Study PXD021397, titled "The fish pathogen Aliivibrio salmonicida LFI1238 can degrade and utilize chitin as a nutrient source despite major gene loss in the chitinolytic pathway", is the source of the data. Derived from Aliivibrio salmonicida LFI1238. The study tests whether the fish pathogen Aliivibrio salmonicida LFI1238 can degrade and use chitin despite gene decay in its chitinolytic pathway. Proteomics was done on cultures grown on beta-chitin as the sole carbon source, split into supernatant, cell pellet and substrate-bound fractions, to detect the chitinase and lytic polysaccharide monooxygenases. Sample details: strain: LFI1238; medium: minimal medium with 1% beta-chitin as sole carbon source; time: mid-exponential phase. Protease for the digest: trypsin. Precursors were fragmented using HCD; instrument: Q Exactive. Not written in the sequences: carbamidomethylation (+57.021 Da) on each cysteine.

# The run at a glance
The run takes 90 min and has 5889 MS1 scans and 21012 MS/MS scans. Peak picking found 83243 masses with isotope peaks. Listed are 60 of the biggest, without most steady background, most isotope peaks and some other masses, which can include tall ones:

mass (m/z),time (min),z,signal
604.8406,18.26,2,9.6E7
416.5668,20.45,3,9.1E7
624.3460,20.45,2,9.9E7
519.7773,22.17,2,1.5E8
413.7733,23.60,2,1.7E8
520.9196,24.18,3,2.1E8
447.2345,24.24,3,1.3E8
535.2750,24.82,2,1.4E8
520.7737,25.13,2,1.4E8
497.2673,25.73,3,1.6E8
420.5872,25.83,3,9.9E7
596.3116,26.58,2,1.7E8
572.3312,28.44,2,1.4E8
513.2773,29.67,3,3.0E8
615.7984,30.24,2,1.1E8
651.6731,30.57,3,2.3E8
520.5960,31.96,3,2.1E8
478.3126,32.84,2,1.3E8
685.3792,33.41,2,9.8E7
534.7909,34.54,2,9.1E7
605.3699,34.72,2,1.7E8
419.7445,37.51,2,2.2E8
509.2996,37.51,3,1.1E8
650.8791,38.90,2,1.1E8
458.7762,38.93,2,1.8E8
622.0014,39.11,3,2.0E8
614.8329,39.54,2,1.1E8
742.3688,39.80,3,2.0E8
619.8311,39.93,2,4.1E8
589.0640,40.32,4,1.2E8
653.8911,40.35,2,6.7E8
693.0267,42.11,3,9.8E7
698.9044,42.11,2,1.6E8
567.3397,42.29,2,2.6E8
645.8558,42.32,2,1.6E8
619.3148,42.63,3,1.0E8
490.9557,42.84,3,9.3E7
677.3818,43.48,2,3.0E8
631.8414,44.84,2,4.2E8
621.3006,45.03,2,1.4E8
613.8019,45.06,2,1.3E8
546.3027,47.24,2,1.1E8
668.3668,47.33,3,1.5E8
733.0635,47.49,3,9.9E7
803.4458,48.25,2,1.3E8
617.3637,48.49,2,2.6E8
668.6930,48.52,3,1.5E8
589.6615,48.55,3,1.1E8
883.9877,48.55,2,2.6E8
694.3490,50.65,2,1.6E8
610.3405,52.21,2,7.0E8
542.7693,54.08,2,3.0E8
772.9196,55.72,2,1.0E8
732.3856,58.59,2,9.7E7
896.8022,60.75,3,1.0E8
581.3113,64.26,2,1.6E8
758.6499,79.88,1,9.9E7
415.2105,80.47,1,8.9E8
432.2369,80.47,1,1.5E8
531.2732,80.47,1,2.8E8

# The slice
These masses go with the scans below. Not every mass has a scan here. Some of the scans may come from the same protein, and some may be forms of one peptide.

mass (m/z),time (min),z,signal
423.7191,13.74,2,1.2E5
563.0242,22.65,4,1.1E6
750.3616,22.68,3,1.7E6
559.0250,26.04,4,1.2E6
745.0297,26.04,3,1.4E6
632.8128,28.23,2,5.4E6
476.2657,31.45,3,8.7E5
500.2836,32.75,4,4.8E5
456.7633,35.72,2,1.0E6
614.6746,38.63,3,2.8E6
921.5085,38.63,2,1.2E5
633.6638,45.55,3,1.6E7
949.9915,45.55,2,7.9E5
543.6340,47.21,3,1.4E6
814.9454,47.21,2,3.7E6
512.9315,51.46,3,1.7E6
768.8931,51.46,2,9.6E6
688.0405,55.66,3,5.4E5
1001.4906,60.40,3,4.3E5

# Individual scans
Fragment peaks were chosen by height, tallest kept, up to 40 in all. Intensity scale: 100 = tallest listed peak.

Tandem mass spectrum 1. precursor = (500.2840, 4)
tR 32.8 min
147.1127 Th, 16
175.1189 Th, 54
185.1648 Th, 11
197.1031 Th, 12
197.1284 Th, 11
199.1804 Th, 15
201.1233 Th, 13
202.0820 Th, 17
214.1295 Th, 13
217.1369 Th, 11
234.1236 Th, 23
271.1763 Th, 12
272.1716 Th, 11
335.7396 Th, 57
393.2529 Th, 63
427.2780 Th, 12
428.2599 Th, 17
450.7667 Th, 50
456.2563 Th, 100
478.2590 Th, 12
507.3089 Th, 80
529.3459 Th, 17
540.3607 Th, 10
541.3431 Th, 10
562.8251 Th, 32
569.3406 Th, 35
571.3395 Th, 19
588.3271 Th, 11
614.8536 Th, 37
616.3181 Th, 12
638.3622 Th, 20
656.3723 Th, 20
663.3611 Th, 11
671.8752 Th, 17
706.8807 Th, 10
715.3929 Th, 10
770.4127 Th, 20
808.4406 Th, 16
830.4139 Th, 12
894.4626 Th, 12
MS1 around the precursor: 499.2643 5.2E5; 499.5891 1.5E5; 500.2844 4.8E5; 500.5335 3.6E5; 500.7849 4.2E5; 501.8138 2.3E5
Peak assignments:
y1 +R 175.12
y5^2 335.74
y6^2 +D 393.25
y7^2 +D 450.77
y8^2 +L 507.31
y9^2 +Q 571.34
y10^2 +S 614.85
y11^2 +N 671.88
y12^2 +S 715.39
b2 +GR 214.13
b4 +IE 456.26
b5 +I 569.34
b6 +S 656.37
b7 +N 770.41
y3-NH3 427.28
y4-NH3 540.36
y9-NH3^2 562.83
y11-NH3^2 663.36
y12-NH3^2 706.88
b2-NH3 197.10
b6-H2O 638.36
a4 428.26
a5 541.34
IS internal 201.12
SN internal 202.08
Best hit: GRIEISNSQLDDLIIRR (prob. 0.99)
Source protein: Glutamate--tRNA ligase (gltX, B6EJQ3)

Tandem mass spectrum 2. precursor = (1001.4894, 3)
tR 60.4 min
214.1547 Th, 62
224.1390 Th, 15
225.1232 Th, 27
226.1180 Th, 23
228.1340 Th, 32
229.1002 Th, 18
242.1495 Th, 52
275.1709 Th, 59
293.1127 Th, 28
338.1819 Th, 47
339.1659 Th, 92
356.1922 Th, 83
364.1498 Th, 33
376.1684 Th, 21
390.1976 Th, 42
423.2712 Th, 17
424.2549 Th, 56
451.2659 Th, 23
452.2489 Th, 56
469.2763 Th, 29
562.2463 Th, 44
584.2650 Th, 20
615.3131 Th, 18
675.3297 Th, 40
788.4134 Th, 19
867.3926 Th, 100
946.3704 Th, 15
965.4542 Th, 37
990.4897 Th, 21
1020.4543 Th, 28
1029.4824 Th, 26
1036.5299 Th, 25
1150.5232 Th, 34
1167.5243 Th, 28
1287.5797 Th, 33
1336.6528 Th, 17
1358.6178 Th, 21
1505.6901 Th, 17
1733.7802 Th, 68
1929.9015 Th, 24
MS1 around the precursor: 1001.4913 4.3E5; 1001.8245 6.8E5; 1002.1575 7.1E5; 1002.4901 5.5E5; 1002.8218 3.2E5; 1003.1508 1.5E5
Peak assignments:
y3 +GAK 275.17
y4 +D 390.20
y6 +GD 562.25
y7 +L 675.33
y8 +I 788.41
y10 +AM 990.49
y11 +C 1150.52
y12 +H 1287.58
y13 +A 1358.62
y14 +F 1505.69
y16 +PM 1733.78
y16^2 867.39
y18 +PV 1929.90
y18^2 965.45
y20^2 +GA 1029.48
b2 +QI 242.15
b3 +N 356.19
b4 +I 469.28
b2-H2O 224.14
b2-NH3 225.12
b3-H2O 338.18
b3-NH3 339.17
b4-H2O 451.27
b4-NH3 452.25
b5-NH3 615.31
a2 214.15
GAP internal 226.12
IN internal 228.13
PM internal 229.10
YE internal 293.11
YEA internal 364.15
PMF internal 376.17
PMFAH internal 584.27
Best hit: QINIYEALGAPVPMFAHCAMILGDDGAK (prob. 0.99)
Source protein: Glutamate--tRNA ligase (gltX, B6EJQ3)

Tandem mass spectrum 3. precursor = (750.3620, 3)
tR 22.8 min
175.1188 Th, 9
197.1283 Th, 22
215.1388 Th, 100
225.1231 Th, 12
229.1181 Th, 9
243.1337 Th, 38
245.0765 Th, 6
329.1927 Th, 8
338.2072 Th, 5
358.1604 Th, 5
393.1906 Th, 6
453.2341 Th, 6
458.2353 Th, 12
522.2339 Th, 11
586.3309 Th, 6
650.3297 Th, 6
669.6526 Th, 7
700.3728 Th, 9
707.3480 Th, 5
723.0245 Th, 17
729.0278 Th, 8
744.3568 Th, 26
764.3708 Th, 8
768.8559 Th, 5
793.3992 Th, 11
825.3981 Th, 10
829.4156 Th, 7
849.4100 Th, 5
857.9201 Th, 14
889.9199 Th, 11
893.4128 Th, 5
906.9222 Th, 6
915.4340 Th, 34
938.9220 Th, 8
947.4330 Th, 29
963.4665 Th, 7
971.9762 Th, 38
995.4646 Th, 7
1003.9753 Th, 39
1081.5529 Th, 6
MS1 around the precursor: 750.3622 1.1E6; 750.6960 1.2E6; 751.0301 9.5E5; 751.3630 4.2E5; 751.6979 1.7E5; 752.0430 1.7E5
Peak assignments:
y1 +R 175.12
y3 +M[Oxidation]A 393.19
y4 +E 522.23
y5 +K 650.33
y6 +N 764.37
y7 +E 893.41
y12^2 768.86
y13^2 +I 825.40
y14^2 +E 889.92
y15^2 +D 947.43
y16^2 +L 1003.98
y16^3 669.65
y17^3 +L 707.35
b2 +EL 243.13
y3-CH4SO 329.19
y4-CH4SO 458.24
y5-CH4SO 586.33
y6-CH4SO 700.37
y7-CH4SO 829.42
y13-CH4SO^2 793.40
y14-CH4SO^2 857.92
y15-CH4SO^2 915.43
y15-NH3^2 938.92
y16-CH4SO^2 971.98
y16-NH3^2 995.46
b2-H2O 225.12
b3-H2O 338.21
b4-H2O 453.23
b9-H2O 1081.55
a2 215.14
p-CH4SO^3 729.03
p-H2O^3 744.36
LD internal 229.12
DE internal 245.08
LDE internal 358.16
Best hit: ELLDEIRTEQEENKEM[Oxidation]AR (prob. 0.99)
Source protein: Glutamate--tRNA ligase (gltX, B6EJQ3)

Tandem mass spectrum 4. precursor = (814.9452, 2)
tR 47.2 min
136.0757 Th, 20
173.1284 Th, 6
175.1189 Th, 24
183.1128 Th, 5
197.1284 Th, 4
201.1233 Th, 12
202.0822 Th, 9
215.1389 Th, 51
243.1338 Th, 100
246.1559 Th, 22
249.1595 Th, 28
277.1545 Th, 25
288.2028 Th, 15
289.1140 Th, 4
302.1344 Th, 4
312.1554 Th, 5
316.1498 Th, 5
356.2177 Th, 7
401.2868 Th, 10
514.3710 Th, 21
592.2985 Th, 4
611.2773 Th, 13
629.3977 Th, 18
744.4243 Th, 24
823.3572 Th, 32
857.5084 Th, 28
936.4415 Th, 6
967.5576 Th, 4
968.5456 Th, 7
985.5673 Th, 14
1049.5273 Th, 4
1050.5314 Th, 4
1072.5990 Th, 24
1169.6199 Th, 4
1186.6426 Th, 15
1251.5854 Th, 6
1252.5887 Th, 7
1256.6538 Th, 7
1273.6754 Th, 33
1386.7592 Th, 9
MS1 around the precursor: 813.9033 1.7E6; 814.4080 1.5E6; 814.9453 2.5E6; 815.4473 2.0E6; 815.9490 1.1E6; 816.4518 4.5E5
Peak assignments:
y1 +R 175.12
y2 +I 288.20
y3 +I 401.29
y4 +L 514.37
y5 +D 629.40
y6 +D 744.42
y7 +L 857.51
y8 +Q 985.57
y9 +S 1072.60
y10 +N 1186.64
y11 +S 1273.68
y12 +I 1386.76
b2 +IE 243.13
b3 +I 356.22
y8-H2O 967.56
y8-NH3 968.55
y10-NH3 1169.62
y11-NH3 1256.65
a2 215.14
IS-CO internal 173.13
IS-H2O internal 183.11
IS internal 201.12
SN internal 202.08
SNS internal 289.11
Best hit: IEISNSQLDDLIIR (prob. 0.99)
Source protein: Glutamate--tRNA ligase (gltX, B6EJQ3)
Further peaks fit a co-eluting peptide: YLVSDLIPDSYDAR (2+, m/z 813.90): y2 246.16, b2 277.15, y5 611.28, y7 823.36, y8 936.44, y9 1049.53, y11 1251.59

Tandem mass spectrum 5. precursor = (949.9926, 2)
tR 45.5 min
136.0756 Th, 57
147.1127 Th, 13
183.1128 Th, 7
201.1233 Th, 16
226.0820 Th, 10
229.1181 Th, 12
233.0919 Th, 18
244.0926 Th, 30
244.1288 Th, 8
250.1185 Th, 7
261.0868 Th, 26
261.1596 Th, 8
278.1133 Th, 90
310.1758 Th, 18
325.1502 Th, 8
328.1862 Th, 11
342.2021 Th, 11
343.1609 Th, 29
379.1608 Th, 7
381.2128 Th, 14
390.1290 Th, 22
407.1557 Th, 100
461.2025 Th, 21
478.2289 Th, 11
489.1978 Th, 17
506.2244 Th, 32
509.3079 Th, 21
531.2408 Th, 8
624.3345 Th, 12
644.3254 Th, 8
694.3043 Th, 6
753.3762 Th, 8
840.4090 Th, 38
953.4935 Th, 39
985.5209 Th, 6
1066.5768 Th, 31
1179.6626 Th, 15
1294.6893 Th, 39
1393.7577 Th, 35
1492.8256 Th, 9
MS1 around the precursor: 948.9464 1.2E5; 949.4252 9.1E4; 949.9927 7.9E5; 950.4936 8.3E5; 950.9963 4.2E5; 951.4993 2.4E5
Peak assignments:
y1 +K 147.11
y2 +Y 310.18
y3 +A 381.21
y4 +K 509.31
y5 +D 624.33
y6 +E 753.38
y7 +S 840.41
y8 +L 953.49
y9 +L 1066.58
y10 +L 1179.66
y11 +D 1294.69
y12 +V 1393.76
y13 +V 1492.83
b2 +YN 278.11
b3 +E 407.16
b4 +V 506.22
b2-NH3 261.09
b3-NH3 390.13
b4-NH3 489.20
a2 250.12
a3 379.16
a4 478.23
LS-H2O internal 183.11
LS internal 201.12
NE-H2O internal 226.08
EV internal 229.12
NE internal 244.09
DK internal 244.13
NEV-H2O internal 325.15
EVV internal 328.19
DLL internal 342.20
NEV internal 343.16
imm(Y) 136.08
Best hit: YNEVVDLLLSEDKAYK (prob. 0.99)
Source protein: Glutamate--tRNA ligase (gltX, B6EJQ3)

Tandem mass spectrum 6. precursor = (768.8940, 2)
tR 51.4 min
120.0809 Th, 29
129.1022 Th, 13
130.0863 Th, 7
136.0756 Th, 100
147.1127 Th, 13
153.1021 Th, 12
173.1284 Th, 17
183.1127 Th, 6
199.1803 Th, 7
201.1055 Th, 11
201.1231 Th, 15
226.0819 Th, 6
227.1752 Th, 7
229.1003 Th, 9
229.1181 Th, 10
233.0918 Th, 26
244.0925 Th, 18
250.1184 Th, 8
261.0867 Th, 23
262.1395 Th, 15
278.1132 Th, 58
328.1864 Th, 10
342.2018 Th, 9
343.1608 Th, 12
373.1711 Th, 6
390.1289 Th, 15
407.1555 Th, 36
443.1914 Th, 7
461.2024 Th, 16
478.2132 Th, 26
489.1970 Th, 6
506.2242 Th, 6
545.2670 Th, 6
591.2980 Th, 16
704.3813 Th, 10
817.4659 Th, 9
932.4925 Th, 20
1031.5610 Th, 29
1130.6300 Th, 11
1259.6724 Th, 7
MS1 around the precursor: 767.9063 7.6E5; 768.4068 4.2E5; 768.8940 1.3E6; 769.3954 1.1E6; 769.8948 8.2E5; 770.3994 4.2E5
Compared with scan 5, this peptide measures about 362.20 Da lighter. Shared peaks include that scan's b2, b3, b4 and y1. Moved by the same mass: scan 5's y5 to 262.14 (y2 here), y7 to 478.21 (y4 here), y8 to 591.30 (y5 here), y9 to 704.38 (y6 here), y10 to 817.47 (y7 here).
Peak assignments:
y1 +K 147.11
y2 +D 262.14
y4 +SE 478.21
y5 +L 591.30
y6 +L 704.38
y7 +L 817.47
y8 +D 932.49
y9 +V 1031.56
y10 +V 1130.63
y11 +E 1259.67
b2 +YN 278.11
b3 +E 407.16
b4 +V 506.22
y1-H2O 129.10
y1-NH3 130.09
y3-H2O 373.17
b2-NH3 261.09
b3-NH3 390.13
b4-NH3 489.20
a2 250.12
LS-CO internal 173.13
LS-H2O internal 183.11
LL-CO internal 199.18
LS internal 201.12
NE-H2O internal 226.08
LL internal 227.18
EV internal 229.12
NE internal 244.09
EVV internal 328.19
DLL internal 342.20
NEV internal 343.16
imm(Y) 136.08
Best hit: YNEVVDLLLSEDK (prob. 0.99)
Source protein: Glutamate--tRNA ligase (gltX, B6EJQ3)

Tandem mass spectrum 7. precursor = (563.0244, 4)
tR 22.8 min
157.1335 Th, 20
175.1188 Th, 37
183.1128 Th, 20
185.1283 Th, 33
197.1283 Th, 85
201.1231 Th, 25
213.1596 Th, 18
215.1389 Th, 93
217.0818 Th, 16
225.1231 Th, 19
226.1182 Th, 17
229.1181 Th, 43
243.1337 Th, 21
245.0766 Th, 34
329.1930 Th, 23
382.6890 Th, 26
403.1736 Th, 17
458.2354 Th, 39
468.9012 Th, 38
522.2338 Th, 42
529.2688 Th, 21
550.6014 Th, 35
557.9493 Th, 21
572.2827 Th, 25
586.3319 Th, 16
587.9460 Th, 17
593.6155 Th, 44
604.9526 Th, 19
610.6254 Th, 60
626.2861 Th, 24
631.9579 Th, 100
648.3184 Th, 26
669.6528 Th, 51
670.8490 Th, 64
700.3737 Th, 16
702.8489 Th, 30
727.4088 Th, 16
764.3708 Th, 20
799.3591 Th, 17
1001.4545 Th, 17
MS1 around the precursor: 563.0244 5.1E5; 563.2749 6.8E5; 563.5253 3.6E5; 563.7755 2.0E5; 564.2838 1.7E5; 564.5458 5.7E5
Same neutral mass as scan 3, in a different charge state and at about the same time. The peaks in common include scan 3's b2, y1, y4, y6 and y16^3.
Peak assignments:
y1 +R 175.12
y4 +EM[Oxidation]A 522.23
y6 +NK 764.37
y6^2 382.69
y13^3 550.60
y14^3 +E 593.62
y15^3 +D 631.96
y16^3 +L 669.65
b2 +EL 243.13
y3-CH4SO 329.19
y4-CH4SO 458.24
y5-CH4SO 586.33
y6-CH4SO 700.37
b2-H2O 225.12
a2 215.14
Best hit: ELLDEIRTEQEENKEM[Oxidation]AR (prob. 0.90)
Source protein: Glutamate--tRNA ligase (gltX, B6EJQ3)

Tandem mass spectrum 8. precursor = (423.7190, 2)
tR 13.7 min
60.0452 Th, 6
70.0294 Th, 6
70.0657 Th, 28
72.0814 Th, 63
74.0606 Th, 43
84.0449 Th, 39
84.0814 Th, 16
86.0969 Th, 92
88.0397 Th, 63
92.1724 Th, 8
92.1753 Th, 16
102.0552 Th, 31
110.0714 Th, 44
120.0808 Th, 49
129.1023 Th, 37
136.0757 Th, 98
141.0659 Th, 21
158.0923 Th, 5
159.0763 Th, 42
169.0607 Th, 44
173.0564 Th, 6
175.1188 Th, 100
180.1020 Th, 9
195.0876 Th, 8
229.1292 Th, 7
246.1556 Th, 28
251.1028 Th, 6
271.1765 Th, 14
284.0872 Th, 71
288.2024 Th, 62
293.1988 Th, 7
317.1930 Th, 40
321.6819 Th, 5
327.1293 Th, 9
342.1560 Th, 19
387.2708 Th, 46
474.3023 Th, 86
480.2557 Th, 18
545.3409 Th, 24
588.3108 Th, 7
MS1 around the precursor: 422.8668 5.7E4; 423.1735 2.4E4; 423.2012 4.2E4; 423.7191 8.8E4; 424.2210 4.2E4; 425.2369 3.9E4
Peak assignments:
y1 +R 175.12
y2 +I 288.20
y3 +V 387.27
y4 +S 474.30
y5 +A 545.34
y1-NH3 158.09
y2-NH3 271.18
y6-H2O^2 321.68
b2-H2O 169.06
b3-H2O 284.09
a1 102.06
a2 159.08
GD internal 173.06
imm(S) 60.05
imm(V) 72.08
imm(E-H2O) 84.04
imm(L/I) 86.10
imm(D) 88.04
Best hit: EGDASVIR (prob. 0.99)
Source protein: Glutamate--tRNA ligase (gltX, B6EJQ3)

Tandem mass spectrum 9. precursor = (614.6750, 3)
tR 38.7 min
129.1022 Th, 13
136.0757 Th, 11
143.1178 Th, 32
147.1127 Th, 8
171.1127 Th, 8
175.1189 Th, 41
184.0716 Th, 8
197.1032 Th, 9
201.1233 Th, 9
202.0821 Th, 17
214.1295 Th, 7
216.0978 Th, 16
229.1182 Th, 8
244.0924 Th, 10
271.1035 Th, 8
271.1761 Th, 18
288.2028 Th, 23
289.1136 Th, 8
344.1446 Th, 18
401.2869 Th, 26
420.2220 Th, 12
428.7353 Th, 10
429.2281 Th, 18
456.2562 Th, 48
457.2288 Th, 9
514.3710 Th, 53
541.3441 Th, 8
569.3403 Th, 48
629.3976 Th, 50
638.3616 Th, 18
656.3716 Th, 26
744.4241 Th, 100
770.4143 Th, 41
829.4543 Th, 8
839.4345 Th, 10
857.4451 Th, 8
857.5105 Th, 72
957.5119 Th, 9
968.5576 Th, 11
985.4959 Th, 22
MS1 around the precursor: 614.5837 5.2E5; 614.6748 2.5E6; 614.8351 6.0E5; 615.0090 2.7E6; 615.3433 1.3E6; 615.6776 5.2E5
Relative to scan 1, this peptide measures about 156.10 Da lighter. Shared peaks include scan 1's b2, b4, b5, b6, b7 and y1.
Peak assignments:
y1 +R 175.12
y2 +I 288.20
y3 +I 401.29
y4 +L 514.37
y5 +D 629.40
y6 +D 744.42
y7 +L 857.51
b2 +GR 214.13
b4 +IE 456.26
b5 +I 569.34
b6 +S 656.37
b7 +N 770.41
b8 +S 857.45
b8^2 429.23
y2-NH3 271.18
b2-NH3 197.10
b6-H2O 638.36
b8-H2O 839.43
b8-H2O^2 420.22
a5 541.34
a8 829.45
SN-H2O internal 184.07
IS internal 201.12
SN internal 202.08
SQ internal 216.10
LD internal 229.12
SNS-H2O internal 271.10
SNS internal 289.11
LDD internal 344.14
LDDL internal 457.23
Best hit: GRIEISNSQLDDLIIR (prob. 0.99)
Source protein: Glutamate--tRNA ligase (gltX, B6EJQ3)

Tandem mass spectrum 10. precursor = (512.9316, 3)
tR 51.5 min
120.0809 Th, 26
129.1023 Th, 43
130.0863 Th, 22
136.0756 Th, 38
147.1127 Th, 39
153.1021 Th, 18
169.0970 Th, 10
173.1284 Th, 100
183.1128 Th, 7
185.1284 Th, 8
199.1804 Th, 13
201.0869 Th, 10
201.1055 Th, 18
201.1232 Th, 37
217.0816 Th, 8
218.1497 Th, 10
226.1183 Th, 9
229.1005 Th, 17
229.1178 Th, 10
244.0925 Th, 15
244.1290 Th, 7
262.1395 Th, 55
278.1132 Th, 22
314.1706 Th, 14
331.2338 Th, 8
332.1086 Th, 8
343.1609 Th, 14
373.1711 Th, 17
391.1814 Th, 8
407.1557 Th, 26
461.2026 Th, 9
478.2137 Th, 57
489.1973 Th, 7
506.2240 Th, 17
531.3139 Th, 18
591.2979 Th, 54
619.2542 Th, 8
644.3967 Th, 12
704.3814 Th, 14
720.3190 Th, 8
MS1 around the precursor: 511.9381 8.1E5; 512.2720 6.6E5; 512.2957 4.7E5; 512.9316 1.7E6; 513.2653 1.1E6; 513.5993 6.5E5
The same neutral mass as scan 6, at another charge and at about the same time. Recurring here: that scan's b2, b3, b4, y1, y2, y4, y5 and y6.
Peak assignments:
y1 +K 147.11
y2 +D 262.14
y3 +E 391.18
y4 +S 478.21
y5 +L 591.30
y6 +L 704.38
b2 +YN 278.11
b3 +E 407.16
b4 +V 506.22
b6 +VD 720.32
y1-H2O 129.10
y1-NH3 130.09
y2-H2O 244.13
y3-H2O 373.17
b4-NH3 489.20
LS-CO internal 173.13
LS-H2O internal 183.11
LS internal 201.12
SE internal 217.08
EV internal 229.12
NE internal 244.09
VVD internal 314.17
SED internal 332.11
NEV internal 343.16
imm(Y) 136.08
Best hit: YNEVVDLLLSEDK (prob. 0.99)
Source protein: Glutamate--tRNA ligase (gltX, B6EJQ3)

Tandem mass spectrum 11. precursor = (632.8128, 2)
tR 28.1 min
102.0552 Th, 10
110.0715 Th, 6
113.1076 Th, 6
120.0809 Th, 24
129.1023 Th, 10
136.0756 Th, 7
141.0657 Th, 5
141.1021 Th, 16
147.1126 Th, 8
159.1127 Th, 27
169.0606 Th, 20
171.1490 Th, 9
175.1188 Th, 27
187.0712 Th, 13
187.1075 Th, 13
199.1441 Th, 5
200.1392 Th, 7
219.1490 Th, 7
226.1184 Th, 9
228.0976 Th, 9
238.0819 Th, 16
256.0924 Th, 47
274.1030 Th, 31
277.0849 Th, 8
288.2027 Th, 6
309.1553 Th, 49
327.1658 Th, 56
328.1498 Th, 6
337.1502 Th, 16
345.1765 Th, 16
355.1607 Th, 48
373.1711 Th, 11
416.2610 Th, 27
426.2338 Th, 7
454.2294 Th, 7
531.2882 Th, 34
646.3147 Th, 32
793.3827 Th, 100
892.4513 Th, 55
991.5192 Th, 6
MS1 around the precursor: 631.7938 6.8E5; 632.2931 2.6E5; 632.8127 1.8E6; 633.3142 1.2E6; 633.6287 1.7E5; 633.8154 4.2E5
Peak assignments:
y1 +R 175.12
y2 +I 288.20
y3 +Q 416.26
y4 +D 531.29
y5 +D 646.31
y6 +F 793.38
y7 +V 892.45
y8 +V 991.52
b2 +EG 187.07
b3 +S 274.10
b4 +V 373.17
b2-H2O 169.06
b3-H2O 256.09
b4-H2O 355.16
b5-H2O 454.23
a1 102.06
a4 345.18
SV-CO internal 159.11
VV-CO internal 171.15
SV internal 187.11
VV internal 199.14
imm(F) 120.08
Best hit: EGSVVFDDQIR (prob. 0.99)
Source protein: Glutamate--tRNA ligase (gltX, B6EJQ3)

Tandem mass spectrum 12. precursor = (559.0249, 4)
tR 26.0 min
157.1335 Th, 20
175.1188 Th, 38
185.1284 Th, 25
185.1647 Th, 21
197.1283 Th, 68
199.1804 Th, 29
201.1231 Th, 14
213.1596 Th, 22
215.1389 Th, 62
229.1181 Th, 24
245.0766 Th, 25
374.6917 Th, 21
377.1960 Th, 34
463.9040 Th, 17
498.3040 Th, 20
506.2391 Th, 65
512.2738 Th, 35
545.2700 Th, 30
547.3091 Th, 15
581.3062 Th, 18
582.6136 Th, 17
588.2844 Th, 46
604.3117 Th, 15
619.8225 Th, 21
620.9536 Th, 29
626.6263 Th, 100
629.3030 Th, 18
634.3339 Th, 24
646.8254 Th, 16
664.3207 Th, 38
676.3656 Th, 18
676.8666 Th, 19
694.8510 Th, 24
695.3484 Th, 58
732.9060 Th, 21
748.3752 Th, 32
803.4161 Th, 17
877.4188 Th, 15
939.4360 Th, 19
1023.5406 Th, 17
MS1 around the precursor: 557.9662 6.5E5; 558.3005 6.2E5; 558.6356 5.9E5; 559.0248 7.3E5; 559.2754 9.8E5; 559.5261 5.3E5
Relative to scan 3, this peptide measures about 15.99 Da lighter. The peaks in common include scan 3's y1. Moved by the same mass: that scan's y3 to 377.20, y4 to 506.24, y5 to 634.33, y6 to 748.38, y7 to 877.42.
Peak assignments:
y1 +R 175.12
y3 +MA 377.20
y4 +E 506.24
y5 +K 634.33
y6 +N 748.38
y6^2 374.69
y7 +E 877.42
y13^3 545.27
y14^3 +E 588.28
y15^2 +D 939.44
y15^3 626.63
y16^3 +L 664.32
a2 215.14
LD-CO internal 201.12
LD internal 229.12
DE internal 245.08
Best hit: ELLDEIRTEQEENKEMAR (prob. 0.99)
Source protein: Glutamate--tRNA ligase (gltX, B6EJQ3)

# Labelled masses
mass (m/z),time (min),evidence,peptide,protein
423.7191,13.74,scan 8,EGDASVIR,gltX
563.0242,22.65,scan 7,ELLDEIRTEQEENKEM[Oxidation]AR,gltX
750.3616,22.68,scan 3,ELLDEIRTEQEENKEM[Oxidation]AR,gltX
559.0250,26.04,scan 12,ELLDEIRTEQEENKEMAR,gltX
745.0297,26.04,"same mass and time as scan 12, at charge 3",ELLDEIRTEQEENKEMAR,gltX
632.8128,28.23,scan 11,EGSVVFDDQIR,gltX
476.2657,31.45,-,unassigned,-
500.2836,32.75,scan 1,GRIEISNSQLDDLIIRR,gltX
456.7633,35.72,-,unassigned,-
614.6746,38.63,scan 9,GRIEISNSQLDDLIIR,gltX
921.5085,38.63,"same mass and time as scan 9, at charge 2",GRIEISNSQLDDLIIR,gltX
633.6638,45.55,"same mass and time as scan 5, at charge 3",YNEVVDLLLSEDKAYK,gltX
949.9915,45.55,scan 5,YNEVVDLLLSEDKAYK,gltX
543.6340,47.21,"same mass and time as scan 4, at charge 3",IEISNSQLDDLIIR,gltX
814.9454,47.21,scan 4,IEISNSQLDDLIIR,gltX
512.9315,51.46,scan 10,YNEVVDLLLSEDK,gltX
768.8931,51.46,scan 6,YNEVVDLLLSEDK,gltX
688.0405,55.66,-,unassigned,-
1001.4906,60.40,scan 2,QINIYEALGAPVPMFAHCAMILGDDGAK,gltX

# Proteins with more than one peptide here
- Scans 1, 2, 3, 4, 5, 6, 7, 8, 9, 10, 11 and 12: 9 peptides of Glutamate--tRNA ligase (gltX, B6EJQ3). These scans cover residues 82-97, 103-120, 137-144, 150-177 and 213-240 of its 474 residues.